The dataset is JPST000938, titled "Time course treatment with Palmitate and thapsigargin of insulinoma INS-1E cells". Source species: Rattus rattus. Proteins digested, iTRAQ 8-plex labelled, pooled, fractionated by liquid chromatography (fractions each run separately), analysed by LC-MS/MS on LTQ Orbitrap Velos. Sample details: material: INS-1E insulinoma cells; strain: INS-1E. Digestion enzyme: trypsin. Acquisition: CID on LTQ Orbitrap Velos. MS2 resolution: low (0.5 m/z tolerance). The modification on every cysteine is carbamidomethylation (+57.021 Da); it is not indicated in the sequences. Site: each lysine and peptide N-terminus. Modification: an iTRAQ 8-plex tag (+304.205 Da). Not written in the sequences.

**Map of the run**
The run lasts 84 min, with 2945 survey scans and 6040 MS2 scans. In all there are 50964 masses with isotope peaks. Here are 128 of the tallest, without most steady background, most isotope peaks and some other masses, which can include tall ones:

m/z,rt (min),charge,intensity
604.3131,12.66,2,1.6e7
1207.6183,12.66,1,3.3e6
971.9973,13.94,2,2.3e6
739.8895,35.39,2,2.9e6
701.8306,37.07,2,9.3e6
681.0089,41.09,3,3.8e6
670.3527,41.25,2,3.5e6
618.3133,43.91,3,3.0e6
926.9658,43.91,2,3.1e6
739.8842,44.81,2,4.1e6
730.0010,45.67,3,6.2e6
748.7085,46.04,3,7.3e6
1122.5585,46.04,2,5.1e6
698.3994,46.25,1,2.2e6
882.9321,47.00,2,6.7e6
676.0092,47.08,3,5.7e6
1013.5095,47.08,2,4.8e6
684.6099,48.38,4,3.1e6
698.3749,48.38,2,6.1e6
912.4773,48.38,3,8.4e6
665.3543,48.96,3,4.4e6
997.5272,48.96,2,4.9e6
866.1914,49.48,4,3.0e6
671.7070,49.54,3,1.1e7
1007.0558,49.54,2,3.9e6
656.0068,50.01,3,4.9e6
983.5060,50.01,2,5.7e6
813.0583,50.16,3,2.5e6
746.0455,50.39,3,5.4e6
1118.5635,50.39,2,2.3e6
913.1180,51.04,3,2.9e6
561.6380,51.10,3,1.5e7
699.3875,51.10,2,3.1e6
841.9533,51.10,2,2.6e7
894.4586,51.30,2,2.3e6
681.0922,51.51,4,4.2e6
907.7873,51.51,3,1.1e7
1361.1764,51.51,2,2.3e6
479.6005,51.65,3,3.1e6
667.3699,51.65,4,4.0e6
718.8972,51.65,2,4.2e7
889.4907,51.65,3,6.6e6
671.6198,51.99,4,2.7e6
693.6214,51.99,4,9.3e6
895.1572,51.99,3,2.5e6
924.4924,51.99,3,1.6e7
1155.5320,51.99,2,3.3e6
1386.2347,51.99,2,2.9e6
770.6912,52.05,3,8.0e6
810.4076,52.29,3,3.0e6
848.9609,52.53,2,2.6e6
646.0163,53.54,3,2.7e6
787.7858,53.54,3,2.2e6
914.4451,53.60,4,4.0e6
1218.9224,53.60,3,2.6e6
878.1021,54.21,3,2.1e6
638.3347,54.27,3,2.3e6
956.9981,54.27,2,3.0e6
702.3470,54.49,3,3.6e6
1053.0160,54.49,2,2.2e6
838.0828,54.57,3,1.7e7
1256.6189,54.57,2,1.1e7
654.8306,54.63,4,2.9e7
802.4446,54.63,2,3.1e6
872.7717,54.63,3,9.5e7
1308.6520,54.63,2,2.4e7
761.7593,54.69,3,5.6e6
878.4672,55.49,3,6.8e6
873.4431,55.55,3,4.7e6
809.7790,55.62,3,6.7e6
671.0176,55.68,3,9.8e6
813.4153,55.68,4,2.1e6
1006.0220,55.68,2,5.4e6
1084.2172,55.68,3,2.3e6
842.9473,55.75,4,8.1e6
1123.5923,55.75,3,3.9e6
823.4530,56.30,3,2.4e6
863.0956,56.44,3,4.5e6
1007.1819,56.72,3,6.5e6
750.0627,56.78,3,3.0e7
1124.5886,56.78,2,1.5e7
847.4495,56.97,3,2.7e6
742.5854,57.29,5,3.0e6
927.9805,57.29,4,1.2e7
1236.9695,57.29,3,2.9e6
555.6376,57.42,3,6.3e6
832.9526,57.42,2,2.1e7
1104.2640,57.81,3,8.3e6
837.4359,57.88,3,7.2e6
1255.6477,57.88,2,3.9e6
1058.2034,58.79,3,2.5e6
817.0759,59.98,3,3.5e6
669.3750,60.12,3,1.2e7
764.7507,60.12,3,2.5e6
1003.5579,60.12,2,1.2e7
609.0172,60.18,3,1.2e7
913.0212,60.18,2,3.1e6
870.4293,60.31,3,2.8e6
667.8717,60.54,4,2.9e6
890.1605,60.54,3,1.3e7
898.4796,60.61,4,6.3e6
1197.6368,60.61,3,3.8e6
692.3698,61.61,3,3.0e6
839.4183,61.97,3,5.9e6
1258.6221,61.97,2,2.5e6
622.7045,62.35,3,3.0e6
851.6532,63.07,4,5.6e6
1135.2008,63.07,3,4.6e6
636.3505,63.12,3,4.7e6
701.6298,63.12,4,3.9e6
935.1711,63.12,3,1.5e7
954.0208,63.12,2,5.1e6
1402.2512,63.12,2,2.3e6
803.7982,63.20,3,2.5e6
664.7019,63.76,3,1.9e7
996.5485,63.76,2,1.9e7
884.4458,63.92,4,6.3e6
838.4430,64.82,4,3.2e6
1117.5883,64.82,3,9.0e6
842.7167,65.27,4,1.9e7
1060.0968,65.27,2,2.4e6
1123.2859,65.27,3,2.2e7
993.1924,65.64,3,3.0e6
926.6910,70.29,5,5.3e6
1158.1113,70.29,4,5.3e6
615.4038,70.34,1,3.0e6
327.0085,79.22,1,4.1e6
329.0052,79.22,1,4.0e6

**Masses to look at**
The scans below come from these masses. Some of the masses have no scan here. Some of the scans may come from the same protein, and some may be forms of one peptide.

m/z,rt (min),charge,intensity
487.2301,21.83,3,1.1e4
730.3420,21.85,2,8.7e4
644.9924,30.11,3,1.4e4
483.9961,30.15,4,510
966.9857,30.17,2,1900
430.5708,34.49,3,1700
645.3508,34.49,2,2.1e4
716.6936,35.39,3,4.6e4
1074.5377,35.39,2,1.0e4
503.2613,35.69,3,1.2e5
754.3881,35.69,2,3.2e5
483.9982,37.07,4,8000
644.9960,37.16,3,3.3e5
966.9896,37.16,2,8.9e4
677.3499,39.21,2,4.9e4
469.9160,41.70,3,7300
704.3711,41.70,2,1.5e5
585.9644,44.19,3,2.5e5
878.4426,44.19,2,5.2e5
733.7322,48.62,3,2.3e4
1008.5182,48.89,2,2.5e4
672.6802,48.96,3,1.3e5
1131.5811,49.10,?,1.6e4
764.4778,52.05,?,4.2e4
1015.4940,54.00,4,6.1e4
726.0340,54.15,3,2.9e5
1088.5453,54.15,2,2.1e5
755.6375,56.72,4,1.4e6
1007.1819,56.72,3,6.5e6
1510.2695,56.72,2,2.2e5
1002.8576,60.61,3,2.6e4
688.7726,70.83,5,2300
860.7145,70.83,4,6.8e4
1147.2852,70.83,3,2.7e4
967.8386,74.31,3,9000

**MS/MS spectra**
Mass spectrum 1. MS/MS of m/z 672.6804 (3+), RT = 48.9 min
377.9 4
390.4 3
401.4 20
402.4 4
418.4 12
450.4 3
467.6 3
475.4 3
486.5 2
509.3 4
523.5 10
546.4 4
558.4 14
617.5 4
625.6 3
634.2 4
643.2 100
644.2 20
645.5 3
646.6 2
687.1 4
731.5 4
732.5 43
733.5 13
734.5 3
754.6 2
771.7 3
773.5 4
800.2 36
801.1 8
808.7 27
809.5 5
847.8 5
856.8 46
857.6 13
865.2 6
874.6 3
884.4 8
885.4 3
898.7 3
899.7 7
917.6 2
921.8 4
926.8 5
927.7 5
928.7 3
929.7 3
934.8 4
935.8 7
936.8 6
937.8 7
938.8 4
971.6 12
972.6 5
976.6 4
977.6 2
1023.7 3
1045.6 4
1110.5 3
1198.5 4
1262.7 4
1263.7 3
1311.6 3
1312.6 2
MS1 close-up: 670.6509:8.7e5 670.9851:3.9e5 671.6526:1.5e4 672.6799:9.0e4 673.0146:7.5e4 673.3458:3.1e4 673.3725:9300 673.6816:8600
Top hit: IGAADYQPTEQDILR + a sodium ion in place of a proton (+21.982 Da) (site open)
Estimated probability: 90%
Alternative assignments: none in contention
What each peak is:
* 401.4 = y3
* 773.5 = y6
* 874.6 = y7
* 971.6 = y8
* 486.5 = y8++
* 1262.7 = y10
* 771.7 = y13++
* 800.2 = y14++
* 418.4 = b1
* 475.4 = b2
* 546.4 = b3
* 617.5 = b4
* 754.6 = b5
* 917.6 = b6
* 1045.6 = b7
* 523.5 = b7++
* 808.7 = b12++
* 390.4 = a1
* 402.4 = y3 isotope
* 972.6 = y8 isotope
* 1263.7 = y10 isotope

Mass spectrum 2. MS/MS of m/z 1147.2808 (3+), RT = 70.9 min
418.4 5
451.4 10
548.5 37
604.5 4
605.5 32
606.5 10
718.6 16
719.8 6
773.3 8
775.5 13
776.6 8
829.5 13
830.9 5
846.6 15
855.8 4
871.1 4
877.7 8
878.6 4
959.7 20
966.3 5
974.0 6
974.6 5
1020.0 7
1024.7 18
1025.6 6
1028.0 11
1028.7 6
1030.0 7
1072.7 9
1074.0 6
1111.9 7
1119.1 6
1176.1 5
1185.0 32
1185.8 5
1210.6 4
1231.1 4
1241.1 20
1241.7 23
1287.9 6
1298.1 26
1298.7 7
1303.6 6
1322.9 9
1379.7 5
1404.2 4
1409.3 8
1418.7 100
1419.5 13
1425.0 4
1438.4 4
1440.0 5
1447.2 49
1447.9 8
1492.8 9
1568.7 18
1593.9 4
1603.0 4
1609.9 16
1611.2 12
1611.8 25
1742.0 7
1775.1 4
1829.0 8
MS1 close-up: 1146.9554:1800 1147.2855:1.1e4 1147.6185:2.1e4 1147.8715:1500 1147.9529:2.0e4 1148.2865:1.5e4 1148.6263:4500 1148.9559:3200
Top hit: LGLCEFPDNDQFSNLEALLIQIGPK
Estimated probability: 99%
Alternative assignments: none in contention
What each peak is:
* 451.4 = y1
* 548.5 = y2
* 605.5 = y3
* 718.6 = y4
* 846.6 = y5
* 959.7 = y6
* 1072.7 = y7
* 418.4 = b1
* 877.7 = b5
* 1024.7 = b6
* 1593.9 = b11
* 871.1 = b12++
* 1028.0 = b15++
* 1185.0 = b18++
* 1241.1 = b19++
* 1298.1 = b20++
* 1418.7 = b22++
* 829.5 = y5-NH3
* 1119.1 = b17-H2O++
* 1409.3 = b22-H2O++
* 606.5 = y3 isotope
* 878.6 = b5 isotope
* 1025.6 = b6 isotope

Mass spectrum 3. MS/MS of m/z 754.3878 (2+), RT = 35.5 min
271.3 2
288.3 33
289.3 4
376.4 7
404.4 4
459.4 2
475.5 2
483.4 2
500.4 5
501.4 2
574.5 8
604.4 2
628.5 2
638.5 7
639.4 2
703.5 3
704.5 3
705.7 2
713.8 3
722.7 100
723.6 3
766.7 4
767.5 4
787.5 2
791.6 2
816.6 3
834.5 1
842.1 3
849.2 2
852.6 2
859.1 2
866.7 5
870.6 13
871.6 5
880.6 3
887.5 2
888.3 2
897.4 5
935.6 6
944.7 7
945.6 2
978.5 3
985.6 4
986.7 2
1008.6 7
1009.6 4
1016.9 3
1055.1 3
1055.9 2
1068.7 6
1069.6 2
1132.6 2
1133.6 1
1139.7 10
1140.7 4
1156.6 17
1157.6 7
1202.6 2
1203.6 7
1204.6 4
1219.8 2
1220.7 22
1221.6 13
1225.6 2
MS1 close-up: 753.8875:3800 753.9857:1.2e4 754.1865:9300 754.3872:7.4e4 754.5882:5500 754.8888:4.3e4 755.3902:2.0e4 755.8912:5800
Top hit: AM(ox)DEIQPDLR
Estimated probability: 99%
Alternative assignments: none in contention
What each peak is:
* 288.3 = y2
* 500.4 = y4
* 628.5 = y5
* 870.6 = y7
* 985.6 = y8
* 1132.6 = y9
* 376.4 = b1
* 638.5 = b3
* 767.5 = b4
* 880.6 = b5
* 1008.6 = b6
* 1220.7 = b8
* 1202.6 = b8-H2O
* 1203.6 = b8-NH3
* 501.4 = y4 isotope
* 639.4 = b3 isotope
* 871.6 = y7 isotope
* 986.7 = y8 isotope
* 1009.6 = b6 isotope
* 1133.6 = y9 isotope
* 1204.6 = b8-NH3 isotope
* 1221.6 = b8 isotope

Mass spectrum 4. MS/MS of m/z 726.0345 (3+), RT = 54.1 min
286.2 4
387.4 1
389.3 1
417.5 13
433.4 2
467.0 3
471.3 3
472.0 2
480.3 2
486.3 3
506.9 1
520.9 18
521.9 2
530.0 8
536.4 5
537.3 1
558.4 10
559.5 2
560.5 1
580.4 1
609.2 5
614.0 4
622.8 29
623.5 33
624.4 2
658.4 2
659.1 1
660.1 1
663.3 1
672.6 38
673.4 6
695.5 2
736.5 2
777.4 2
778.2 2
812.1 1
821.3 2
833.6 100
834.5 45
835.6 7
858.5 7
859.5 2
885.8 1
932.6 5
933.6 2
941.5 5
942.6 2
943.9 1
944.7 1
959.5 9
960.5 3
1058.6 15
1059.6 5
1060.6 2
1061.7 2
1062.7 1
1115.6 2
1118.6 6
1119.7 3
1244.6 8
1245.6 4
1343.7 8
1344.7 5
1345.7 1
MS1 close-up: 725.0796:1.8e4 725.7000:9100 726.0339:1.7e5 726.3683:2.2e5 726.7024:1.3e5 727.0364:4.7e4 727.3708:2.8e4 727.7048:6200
Top hit: QM(ox)DYTVGEVPISFVDR
Estimated probability: 99%
Alternative assignments: none in contention
What each peak is:
* 536.4 = y4
* 623.5 = y5
* 736.5 = y6
* 833.6 = y7
* 417.5 = y7++
* 932.6 = y8
* 467.0 = y8++
* 1118.6 = y10
* 433.4 = b1
* 858.5 = b4
* 959.5 = b5
* 480.3 = b5++
* 1058.6 = b6
* 558.4 = b7++
* 1244.6 = b8
* 622.8 = b8++
* 1343.7 = b9
* 672.6 = b9++
* 821.3 = b12++
* 941.5 = b5-H2O
* 520.9 = b6-H2O++
* 614.0 = b8-H2O++
* 537.3 = y4 isotope
* 624.4 = y5 isotope
* 834.5 = y7 isotope
* 859.5 = b4 isotope
* 933.6 = y8 isotope
* 942.6 = b5-H2O isotope
* 960.5 = b5 isotope
* 1059.6 = b6 isotope
* 1119.7 = y10 isotope
* 1245.6 = b8 isotope
* 1344.7 = b9 isotope

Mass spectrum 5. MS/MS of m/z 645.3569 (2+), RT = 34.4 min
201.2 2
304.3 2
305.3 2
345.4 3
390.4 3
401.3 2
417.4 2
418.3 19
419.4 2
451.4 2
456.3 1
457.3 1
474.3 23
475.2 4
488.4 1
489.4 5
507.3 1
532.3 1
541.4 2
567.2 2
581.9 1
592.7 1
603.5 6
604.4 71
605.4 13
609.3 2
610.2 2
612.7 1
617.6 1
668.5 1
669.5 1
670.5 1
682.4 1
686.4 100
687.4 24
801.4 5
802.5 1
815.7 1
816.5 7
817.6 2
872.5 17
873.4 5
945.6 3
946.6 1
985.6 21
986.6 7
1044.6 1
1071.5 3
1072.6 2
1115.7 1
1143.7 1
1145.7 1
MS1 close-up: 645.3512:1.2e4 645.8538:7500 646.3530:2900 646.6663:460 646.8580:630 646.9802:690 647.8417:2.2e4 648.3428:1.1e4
Top hit: LADPDEVAR
Estimated probability: 85%
Alternative assignments: other (prob. 15%)
What each peak is:
* 345.4 = y3
* 474.3 = y4
* 686.4 = y6
* 801.4 = y7
* 872.5 = y8
* 418.3 = b1
* 489.4 = b2
* 604.4 = b3
* 816.5 = b5
* 945.6 = b6
* 1044.6 = b7
* 1115.7 = b8
* 390.4 = a1
* 419.4 = b1 isotope
* 475.2 = y4 isotope
* 605.4 = b3 isotope
* 687.4 = y6 isotope
* 802.5 = y7 isotope
* 817.6 = b5 isotope
* 873.4 = y8 isotope
* 946.6 = b6 isotope

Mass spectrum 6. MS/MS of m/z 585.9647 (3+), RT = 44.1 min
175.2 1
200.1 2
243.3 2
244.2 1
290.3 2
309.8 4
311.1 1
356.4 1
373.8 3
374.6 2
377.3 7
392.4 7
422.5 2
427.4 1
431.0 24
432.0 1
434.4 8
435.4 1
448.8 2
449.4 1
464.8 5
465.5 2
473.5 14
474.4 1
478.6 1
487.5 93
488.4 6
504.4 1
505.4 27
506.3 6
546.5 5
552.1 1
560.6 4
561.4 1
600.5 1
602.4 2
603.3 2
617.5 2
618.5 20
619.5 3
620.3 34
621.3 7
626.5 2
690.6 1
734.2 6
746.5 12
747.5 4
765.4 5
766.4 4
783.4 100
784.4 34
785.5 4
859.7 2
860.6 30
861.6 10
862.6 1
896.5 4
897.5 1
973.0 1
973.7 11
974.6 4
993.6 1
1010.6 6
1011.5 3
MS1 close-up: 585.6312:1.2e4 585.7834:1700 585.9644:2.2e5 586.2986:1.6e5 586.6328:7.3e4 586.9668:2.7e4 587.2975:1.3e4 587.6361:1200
Top hit: EALQNIYDQSDR
Estimated probability: 99%
Alternative assignments: none in contention
What each peak is:
* 290.3 = y2
* 377.3 = y3
* 620.3 = y5
* 783.4 = y6
* 392.4 = y6++
* 896.5 = y7
* 448.8 = y7++
* 1010.6 = y8
* 434.4 = b1
* 618.5 = b3
* 746.5 = b4
* 860.6 = b5
* 431.0 = b5++
* 973.7 = b6
* 487.5 = b6++
* 734.2 = b10++
* 765.4 = y6-H2O
* 505.4 = y4 or b2
* 435.4 = b1 isotope
* 619.5 = b3 isotope
* 621.3 = y5 isotope
* 747.5 = b4 isotope
* 784.4 = y6 isotope
* 861.6 = b5 isotope
* 897.5 = y7 isotope
* 974.6 = b6 isotope
* 1011.5 = y8 isotope

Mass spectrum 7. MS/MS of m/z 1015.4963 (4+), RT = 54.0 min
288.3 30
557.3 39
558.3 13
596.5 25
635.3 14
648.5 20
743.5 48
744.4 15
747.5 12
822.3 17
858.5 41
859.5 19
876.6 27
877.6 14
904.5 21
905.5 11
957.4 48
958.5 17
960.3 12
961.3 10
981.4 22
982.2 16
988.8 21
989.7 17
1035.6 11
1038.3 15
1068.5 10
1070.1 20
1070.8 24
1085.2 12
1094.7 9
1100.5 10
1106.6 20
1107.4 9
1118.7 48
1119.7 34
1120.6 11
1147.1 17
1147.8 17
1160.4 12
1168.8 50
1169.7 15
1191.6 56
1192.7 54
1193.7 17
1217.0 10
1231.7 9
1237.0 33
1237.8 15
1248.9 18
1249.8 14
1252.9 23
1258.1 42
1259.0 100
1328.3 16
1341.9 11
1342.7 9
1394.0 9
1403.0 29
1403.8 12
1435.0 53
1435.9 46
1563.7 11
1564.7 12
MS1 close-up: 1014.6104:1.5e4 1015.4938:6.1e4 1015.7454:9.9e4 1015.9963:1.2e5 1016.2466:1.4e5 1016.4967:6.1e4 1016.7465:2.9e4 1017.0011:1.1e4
Top hit: TLEVEIEPGVRDGM(ox)EYPFIGEGEPHVDGEPGDLR
Estimated probability: 98%
Alternative assignments: none in contention
What each peak is:
* 288.3 = y2
* 557.3 = y5
* 743.5 = y7
* 858.5 = y8
* 957.4 = y9
* 1094.7 = y10
* 1191.6 = y11
* 596.5 = y11++
* 1563.7 = y15
* 981.4 = y27+++
* 648.5 = b3
* 747.5 = b4
* 876.6 = b5
* 822.3 = b12++
* 988.8 = b15++
* 1070.1 = b16++
* 1248.9 = b19++
* 1341.9 = b21++
* 1435.0 = b23++
* 1118.7 = b7 or b17++
* 558.3 = y5 isotope
* 744.4 = y7 isotope
* 859.5 = y8 isotope
* 877.6 = b5 isotope
* 958.5 = y9 isotope
* 1564.7 = y15 isotope

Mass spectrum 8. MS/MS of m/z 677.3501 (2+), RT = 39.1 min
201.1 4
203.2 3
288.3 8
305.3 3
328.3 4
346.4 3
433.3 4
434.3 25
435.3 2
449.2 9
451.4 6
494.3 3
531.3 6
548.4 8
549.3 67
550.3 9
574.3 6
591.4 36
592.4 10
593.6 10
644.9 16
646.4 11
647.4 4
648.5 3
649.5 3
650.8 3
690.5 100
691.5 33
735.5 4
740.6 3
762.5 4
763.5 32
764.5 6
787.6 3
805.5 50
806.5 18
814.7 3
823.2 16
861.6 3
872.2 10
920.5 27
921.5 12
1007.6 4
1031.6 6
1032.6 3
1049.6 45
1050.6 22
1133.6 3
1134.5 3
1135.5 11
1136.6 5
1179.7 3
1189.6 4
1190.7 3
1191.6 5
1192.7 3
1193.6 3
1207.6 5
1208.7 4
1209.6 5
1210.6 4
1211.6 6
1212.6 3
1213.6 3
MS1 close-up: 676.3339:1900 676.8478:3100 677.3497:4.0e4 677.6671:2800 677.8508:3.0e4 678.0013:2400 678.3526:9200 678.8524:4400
Top hit: EDDVPFTAR
Estimated probability: 99%
Alternative assignments: none in contention
What each peak is:
* 494.3 = y4
* 591.4 = y5
* 690.5 = y6
* 805.5 = y7
* 920.5 = y8
* 434.3 = b1
* 549.3 = b2
* 763.5 = b4
* 1007.6 = b6
* 1179.7 = b8
* 574.3 = y5-NH3
* 531.3 = b2-H2O
* 646.4 = b3-H2O
* 735.5 = a4
* 435.3 = b1 isotope
* 550.3 = b2 isotope
* 592.4 = y5 isotope
* 647.4 = b3-H2O isotope
* 691.5 = y6 isotope
* 764.5 = b4 isotope
* 806.5 = y7 isotope
* 921.5 = y8 isotope

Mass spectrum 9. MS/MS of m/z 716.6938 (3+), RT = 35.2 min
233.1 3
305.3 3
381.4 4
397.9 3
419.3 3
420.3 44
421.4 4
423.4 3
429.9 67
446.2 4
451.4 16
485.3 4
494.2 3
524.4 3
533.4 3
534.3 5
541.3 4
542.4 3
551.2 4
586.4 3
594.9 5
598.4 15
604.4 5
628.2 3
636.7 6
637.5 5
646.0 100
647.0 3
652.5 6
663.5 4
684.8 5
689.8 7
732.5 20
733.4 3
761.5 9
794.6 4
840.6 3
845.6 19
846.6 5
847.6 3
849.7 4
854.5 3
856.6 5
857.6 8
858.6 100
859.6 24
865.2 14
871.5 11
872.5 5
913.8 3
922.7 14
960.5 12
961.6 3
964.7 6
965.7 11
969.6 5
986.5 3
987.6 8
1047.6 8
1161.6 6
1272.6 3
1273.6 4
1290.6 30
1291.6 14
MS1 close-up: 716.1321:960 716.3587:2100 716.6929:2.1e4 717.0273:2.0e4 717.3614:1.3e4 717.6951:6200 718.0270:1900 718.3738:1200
Top hit: DPSQIDSNEPYM(ox)K
Estimated probability: 99%
Alternative assignments: none in contention
What each peak is:
* 451.4 = y1
* 598.4 = y2
* 761.5 = y3
* 381.4 = y3++
* 858.6 = y4
* 429.9 = y4++
* 987.6 = y5
* 594.9 = y7++
* 652.5 = y8++
* 865.2 = y12++
* 420.3 = b1
* 604.4 = b3
* 732.5 = b4
* 845.6 = b5
* 960.5 = b6
* 1047.6 = b7
* 524.4 = b7++
* 1161.6 = b8
* 1290.6 = b9
* 646.0 = b9++
* 969.6 = y5-H2O
* 421.4 = b1 isotope
* 733.4 = b4 isotope
* 846.6 = b5 isotope
* 859.6 = y4 isotope
* 961.6 = b6 isotope
* 1291.6 = b9 isotope

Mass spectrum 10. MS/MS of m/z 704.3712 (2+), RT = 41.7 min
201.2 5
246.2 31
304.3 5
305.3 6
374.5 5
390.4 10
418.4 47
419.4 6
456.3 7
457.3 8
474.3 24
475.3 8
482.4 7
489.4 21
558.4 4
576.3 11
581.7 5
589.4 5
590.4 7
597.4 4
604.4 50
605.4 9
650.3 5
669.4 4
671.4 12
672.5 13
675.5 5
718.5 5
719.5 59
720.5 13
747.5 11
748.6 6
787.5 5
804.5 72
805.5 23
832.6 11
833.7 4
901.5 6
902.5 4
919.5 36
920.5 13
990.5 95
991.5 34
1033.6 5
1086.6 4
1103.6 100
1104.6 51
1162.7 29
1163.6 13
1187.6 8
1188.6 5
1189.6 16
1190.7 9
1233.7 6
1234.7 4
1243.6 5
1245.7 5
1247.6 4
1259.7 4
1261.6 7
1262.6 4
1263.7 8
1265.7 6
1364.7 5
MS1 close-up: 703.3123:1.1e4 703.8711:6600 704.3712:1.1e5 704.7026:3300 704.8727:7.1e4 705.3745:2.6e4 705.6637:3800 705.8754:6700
Top hit: LADDLSNEAR
Estimated probability: 99%
Alternative assignments: none in contention
What each peak is:
* 246.2 = y2
* 576.3 = y5
* 804.5 = y7
* 919.5 = y8
* 990.5 = y9
* 418.4 = b1
* 604.4 = b3
* 719.5 = b4
* 832.6 = b5
* 1033.6 = b7
* 1162.7 = b8
* 1233.7 = b9
* 558.4 = y5-H2O
* 671.4 = y6-H2O
* 672.5 = y6-NH3
* 787.5 = y7-NH3
* 390.4 = a1
* 489.4 = b2 or y4
* 419.4 = b1 isotope
* 605.4 = b3 isotope
* 720.5 = b4 isotope
* 805.5 = y7 isotope
* 833.7 = b5 isotope
* 920.5 = y8 isotope
* 991.5 = y9 isotope
* 1163.6 = b8 isotope
* 1234.7 = b9 isotope

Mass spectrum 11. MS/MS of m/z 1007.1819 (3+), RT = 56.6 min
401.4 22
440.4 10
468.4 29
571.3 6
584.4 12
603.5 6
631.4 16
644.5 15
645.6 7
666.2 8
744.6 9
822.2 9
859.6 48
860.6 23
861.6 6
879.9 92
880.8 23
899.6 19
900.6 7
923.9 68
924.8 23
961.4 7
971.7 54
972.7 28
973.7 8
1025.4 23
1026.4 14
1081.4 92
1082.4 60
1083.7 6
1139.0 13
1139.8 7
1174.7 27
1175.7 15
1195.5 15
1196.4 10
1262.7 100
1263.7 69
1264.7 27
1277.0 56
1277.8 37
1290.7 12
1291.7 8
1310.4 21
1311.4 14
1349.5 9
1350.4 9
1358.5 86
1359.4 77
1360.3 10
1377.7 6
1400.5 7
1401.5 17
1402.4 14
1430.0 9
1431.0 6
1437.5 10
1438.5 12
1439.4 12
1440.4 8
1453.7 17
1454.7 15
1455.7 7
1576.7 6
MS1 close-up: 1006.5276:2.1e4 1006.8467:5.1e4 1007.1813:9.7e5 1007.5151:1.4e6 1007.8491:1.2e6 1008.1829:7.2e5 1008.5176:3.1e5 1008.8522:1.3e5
Relative to scan 1, this peptide measures about 1003.50 Da heavier. Recurring here: scan 1's y3, y8 and y10. Moved by the same mass, divided by the ion's charge: scan 1's b7++ to 1025.4 (b15++ here), b12++ to 1310.4 (b20++ here).
Top hit: YYLDSLDRIGAADYQPTEQDILR
Estimated probability: 99%
Alternative assignments: none in contention
What each peak is:
* 401.4 = y3
* 644.5 = y5
* 971.7 = y8
* 1262.7 = y10
* 1377.7 = y11
* 1576.7 = y14
* 923.9 = y16++
* 1081.4 = y19++
* 1139.0 = y20++
* 1195.5 = y21++
* 1277.0 = y22++
* 468.4 = b1
* 631.4 = b2
* 744.6 = b3
* 859.6 = b4
* 1174.7 = b7
* 666.2 = b8++
* 822.2 = b12++
* 879.9 = b13++
* 961.4 = b14++
* 1025.4 = b15++
* 1310.4 = b20++
* 440.4 = a1
* 603.5 = a2
* 645.6 = y5 isotope
* 860.6 = b4 isotope
* 972.7 = y8 isotope
* 1175.7 = b7 isotope
* 1263.7 = y10 isotope

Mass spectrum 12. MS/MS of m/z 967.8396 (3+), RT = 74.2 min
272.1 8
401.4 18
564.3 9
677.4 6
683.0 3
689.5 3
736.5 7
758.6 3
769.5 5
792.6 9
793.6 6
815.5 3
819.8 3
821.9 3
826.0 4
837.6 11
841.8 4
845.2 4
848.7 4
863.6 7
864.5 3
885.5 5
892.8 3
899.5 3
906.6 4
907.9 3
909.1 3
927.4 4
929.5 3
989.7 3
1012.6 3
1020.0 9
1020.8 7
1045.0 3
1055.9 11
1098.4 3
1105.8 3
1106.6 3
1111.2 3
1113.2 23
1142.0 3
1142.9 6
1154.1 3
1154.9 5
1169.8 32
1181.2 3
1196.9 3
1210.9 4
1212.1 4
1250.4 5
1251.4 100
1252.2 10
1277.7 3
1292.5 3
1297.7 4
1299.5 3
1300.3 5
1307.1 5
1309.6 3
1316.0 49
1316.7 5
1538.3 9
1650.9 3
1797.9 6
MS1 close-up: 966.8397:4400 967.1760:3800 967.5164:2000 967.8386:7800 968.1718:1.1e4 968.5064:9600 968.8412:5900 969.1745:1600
Top hit: FGQVTPM(ox)EVDILFQLADLYEPR
Estimated probability: 99%
Alternative assignments: none in contention
What each peak is:
* 272.1 = y2
* 401.4 = y3
* 564.3 = y4
* 677.4 = y5
* 792.6 = y6
* 863.6 = y7
* 683.0 = y11++
* 736.5 = b4
* 837.6 = b5
* 1309.6 = b9
* 769.5 = b11++
* 1650.9 = b12
* 826.0 = b12++
* 1797.9 = b13
* 899.5 = b13++
* 1020.0 = b15++
* 1055.9 = b16++
* 1113.2 = b17++
* 1169.8 = b18++
* 1251.4 = b19++
* 1316.0 = b20++
* 906.6 = a6
* 793.6 = y6 isotope
* 864.5 = y7 isotope

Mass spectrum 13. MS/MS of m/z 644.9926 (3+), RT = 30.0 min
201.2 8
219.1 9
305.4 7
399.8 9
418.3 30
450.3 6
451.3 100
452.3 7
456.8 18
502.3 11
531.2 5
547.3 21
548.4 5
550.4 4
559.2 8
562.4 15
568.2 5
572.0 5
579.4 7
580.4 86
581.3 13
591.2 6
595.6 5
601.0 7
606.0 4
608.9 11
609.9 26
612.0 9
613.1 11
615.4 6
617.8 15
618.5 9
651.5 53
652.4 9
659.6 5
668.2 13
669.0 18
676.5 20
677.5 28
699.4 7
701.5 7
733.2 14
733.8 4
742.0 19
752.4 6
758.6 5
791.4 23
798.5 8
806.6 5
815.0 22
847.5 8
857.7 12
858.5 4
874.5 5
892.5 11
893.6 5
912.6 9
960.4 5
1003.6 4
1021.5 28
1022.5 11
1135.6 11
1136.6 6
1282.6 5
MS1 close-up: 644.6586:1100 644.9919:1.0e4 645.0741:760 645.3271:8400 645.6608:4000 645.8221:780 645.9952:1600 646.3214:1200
Top hit: IEEDTENM(ox)AEK
Estimated probability: 99%
Alternative assignments: none in contention
What each peak is:
* 451.3 = y1
* 580.4 = y2
* 651.5 = y3
* 798.5 = y4
* 399.8 = y4++
* 912.6 = y5
* 456.8 = y5++
* 572.0 = y7++
* 758.6 = y10++
* 418.3 = b1
* 547.3 = b2
* 676.5 = b3
* 791.4 = b4
* 892.5 = b5
* 1021.5 = b6
* 1135.6 = b7
* 1282.6 = b8
* 677.5 = b9++
* 742.0 = b10++
* 562.4 = y2-H2O
* 874.5 = b5-H2O
* 1003.6 = b6-H2O
* 502.3 = b6-H2O++
* 559.2 = b7-H2O++
* 452.3 = y1 isotope
* 548.4 = b2 isotope
* 581.3 = y2 isotope
* 652.4 = y3 isotope
* 893.6 = b5 isotope
* 1022.5 = b6 isotope
* 1136.6 = b7 isotope

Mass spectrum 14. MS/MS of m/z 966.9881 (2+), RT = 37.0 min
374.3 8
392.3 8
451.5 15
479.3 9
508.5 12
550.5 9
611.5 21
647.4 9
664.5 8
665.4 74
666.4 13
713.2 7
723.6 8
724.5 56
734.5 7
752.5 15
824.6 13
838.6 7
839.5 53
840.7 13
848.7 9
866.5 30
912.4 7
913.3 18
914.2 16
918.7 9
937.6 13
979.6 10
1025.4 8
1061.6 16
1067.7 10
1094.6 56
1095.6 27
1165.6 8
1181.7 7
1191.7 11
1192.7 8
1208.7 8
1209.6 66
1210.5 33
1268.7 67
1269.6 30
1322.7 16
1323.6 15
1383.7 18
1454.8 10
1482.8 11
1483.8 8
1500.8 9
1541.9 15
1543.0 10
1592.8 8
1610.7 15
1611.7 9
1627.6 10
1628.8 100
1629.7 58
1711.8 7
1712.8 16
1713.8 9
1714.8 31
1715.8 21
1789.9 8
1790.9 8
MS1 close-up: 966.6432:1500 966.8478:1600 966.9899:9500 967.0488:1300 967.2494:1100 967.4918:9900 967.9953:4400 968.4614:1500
Top hit: SSADSNLDDICK
Estimated probability: 99%
Alternative assignments: none in contention
What each peak is:
* 611.5 = y2
* 724.5 = y3
* 839.5 = y4
* 1067.7 = y6
* 1181.7 = y7
* 1268.7 = y8
* 1383.7 = y9
* 1454.8 = y10
* 1541.9 = y11
* 392.3 = b1
* 479.3 = b2
* 550.5 = b3
* 665.4 = b4
* 752.5 = b5
* 866.5 = b6
* 979.6 = b7
* 1094.6 = b8
* 1209.6 = b9
* 1322.7 = b10
* 1482.8 = b11
* 647.4 = b4-H2O
* 734.5 = b5-H2O
* 1191.7 = b9-H2O
* 838.6 = a6
* 451.5 = y1 or a2
* 666.4 = b4 isotope
* 840.7 = y4 isotope
* 1095.6 = b8 isotope
* 1192.7 = b9-H2O isotope
* 1210.5 = b9 isotope
* 1269.6 = y8 isotope
* 1323.6 = b10 isotope
* 1483.8 = b11 isotope
* 1543.0 = y11 isotope

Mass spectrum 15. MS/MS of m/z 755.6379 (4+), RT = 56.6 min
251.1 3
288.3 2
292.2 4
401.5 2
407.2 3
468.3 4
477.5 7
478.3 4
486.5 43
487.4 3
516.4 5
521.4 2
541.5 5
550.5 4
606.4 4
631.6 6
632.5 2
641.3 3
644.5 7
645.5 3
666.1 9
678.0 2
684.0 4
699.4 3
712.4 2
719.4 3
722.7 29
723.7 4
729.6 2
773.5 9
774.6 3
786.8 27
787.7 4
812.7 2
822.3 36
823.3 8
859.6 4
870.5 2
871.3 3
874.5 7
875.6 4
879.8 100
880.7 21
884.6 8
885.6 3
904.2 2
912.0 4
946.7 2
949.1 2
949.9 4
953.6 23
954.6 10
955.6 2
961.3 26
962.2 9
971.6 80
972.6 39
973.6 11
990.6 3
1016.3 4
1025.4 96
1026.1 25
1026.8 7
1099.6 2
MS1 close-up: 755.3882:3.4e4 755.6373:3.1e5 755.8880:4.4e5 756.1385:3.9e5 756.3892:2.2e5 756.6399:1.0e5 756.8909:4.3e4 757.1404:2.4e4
The same neutral mass as scan 11, in a different charge state and at about the same time. The peaks in common include that scan's b8++, b12++, b13++, b14++, b15++, y3, y5 and y8.
Top hit: YYLDSLDRIGAADYQPTEQDILR
Estimated probability: 99%
Alternative assignments: none in contention
What each peak is:
* 288.3 = y2
* 401.5 = y3
* 516.4 = y4
* 644.5 = y5
* 773.5 = y6
* 874.5 = y7
* 971.6 = y8
* 486.5 = y8++
* 1099.6 = y9
* 468.3 = b1
* 631.6 = b2
* 859.6 = b4
* 946.7 = b5
* 666.1 = b8++
* 722.7 = b9++
* 786.8 = b11++
* 822.3 = b12++
* 879.8 = b13++
* 961.3 = b14++
* 1025.4 = b15++
* 953.6 = y8-H2O
* 632.5 = b2 isotope
* 645.5 = y5 isotope
* 774.6 = y6 isotope
* 875.6 = y7 isotope
* 972.6 = y8 isotope

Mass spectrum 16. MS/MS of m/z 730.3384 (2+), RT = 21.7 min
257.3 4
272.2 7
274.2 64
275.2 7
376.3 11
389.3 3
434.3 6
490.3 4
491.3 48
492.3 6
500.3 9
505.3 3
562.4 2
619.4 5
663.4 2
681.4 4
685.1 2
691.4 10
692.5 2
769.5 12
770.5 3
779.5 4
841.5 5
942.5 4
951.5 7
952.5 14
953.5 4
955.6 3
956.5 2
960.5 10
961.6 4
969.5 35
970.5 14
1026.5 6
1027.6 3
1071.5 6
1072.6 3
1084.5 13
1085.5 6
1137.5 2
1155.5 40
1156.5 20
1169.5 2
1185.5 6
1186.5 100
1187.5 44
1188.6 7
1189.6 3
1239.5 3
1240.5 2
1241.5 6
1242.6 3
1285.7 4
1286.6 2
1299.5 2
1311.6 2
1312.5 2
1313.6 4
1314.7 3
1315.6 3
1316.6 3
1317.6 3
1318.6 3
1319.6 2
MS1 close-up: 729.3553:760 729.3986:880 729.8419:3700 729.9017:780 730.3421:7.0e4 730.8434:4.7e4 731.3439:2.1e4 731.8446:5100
Top hit: ADQCYEDVR
Estimated probability: 99%
Alternative assignments: none in contention
What each peak is:
* 274.2 = y2
* 389.3 = y3
* 681.4 = y5
* 841.5 = y6
* 969.5 = y7
* 1084.5 = y8
* 376.3 = b1
* 491.3 = b2
* 619.4 = b3
* 779.5 = b4
* 942.5 = b5
* 1071.5 = b6
* 1186.5 = b7
* 1285.7 = b8
* 257.3 = y2-NH3
* 500.3 = y4-H2O
* 663.4 = y5-H2O
* 951.5 = y7-H2O
* 952.5 = y7-NH3
* 1169.5 = b7-NH3
* 492.3 = b2 isotope
* 953.5 = y7-NH3 isotope
* 970.5 = y7 isotope
* 1072.6 = b6 isotope
* 1085.5 = y8 isotope
* 1187.5 = b7 isotope
* 1286.6 = b8 isotope

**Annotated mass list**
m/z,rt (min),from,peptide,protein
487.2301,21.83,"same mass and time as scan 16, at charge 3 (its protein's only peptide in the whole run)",ADQCYEDVR,Coro1a (rests on one peptide)
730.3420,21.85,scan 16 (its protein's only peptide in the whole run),ADQCYEDVR,Coro1a (rests on one peptide)
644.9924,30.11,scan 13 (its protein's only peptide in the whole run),IEEDTENM(ox)AEK,Vps37b (rests on one peptide)
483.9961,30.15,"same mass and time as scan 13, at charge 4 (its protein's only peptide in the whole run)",IEEDTENM(ox)AEK,Vps37b (rests on one peptide)
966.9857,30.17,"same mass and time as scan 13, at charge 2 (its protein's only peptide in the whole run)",IEEDTENM(ox)AEK,Vps37b (rests on one peptide)
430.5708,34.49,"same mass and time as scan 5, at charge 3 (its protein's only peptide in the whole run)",LADPDEVAR,Ets2 (rests on one peptide)
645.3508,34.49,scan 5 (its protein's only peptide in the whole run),LADPDEVAR,Ets2 (rests on one peptide)
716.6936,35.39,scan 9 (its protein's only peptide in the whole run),DPSQIDSNEPYM(ox)K,Eif3i (rests on one peptide)
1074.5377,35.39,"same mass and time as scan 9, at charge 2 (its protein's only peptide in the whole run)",DPSQIDSNEPYM(ox)K,Eif3i (rests on one peptide)
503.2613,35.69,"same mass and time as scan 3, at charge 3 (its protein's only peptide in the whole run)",AM(ox)DEIQPDLR,Vps28 (rests on one peptide)
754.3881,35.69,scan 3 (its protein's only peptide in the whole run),AM(ox)DEIQPDLR,Vps28 (rests on one peptide)
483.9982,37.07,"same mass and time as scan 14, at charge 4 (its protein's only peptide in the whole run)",SSADSNLDDICK,Washc5 (rests on one peptide)
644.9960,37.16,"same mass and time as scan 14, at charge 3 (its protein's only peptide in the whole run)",SSADSNLDDICK,Washc5 (rests on one peptide)
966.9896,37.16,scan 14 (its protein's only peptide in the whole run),SSADSNLDDICK,Washc5 (rests on one peptide)
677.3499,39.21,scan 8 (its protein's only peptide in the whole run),EDDVPFTAR,Nprl3 (rests on one peptide)
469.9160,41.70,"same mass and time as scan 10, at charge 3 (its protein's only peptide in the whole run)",LADDLSNEAR,Mrs2 (rests on one peptide)
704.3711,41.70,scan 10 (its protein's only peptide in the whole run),LADDLSNEAR,Mrs2 (rests on one peptide)
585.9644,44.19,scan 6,EALQNIYDQSDR,Dpysl2
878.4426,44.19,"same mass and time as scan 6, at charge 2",EALQNIYDQSDR,Dpysl2
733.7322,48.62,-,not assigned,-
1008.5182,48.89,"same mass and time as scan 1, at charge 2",IGAADYQPTEQDILR + a sodium ion in place of a proton (+21.982 Da) (site open),Gnao1
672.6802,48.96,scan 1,IGAADYQPTEQDILR with a sodium ion in place of a proton (+21.982 Da) (unlocalised),Gnao1
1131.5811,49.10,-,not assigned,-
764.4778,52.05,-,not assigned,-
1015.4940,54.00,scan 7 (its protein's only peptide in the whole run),TLEVEIEPGVRDGM(ox)EYPFIGEGEPHVDGEPGDLR,Dnajb11 (rests on one peptide)
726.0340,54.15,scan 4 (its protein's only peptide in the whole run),QM(ox)DYTVGEVPISFVDR,Dpm1 (rests on one peptide)
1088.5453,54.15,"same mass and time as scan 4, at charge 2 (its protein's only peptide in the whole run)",QM(ox)DYTVGEVPISFVDR,Dpm1 (rests on one peptide)
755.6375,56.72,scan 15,YYLDSLDRIGAADYQPTEQDILR,Gnao1
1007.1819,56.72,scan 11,YYLDSLDRIGAADYQPTEQDILR,Gnao1
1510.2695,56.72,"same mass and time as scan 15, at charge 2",YYLDSLDRIGAADYQPTEQDILR,Gnao1
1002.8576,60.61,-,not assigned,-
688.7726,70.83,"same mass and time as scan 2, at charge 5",LGLCEFPDNDQFSNLEALLIQIGPK,Msh2
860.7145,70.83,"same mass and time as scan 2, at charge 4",LGLCEFPDNDQFSNLEALLIQIGPK,Msh2
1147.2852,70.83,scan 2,LGLCEFPDNDQFSNLEALLIQIGPK,Msh2
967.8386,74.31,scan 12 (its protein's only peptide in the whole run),FGQVTPM(ox)EVDILFQLADLYEPR,Slc25a13 (rests on one peptide)

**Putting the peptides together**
- Scans 1, 11 and 15: 2 peptides of Guanine nucleotide-binding protein G(o) subunit alpha (Gnao1, P59215, Rattus norvegicus). These scans cover residues 155-177 of its 354 residues.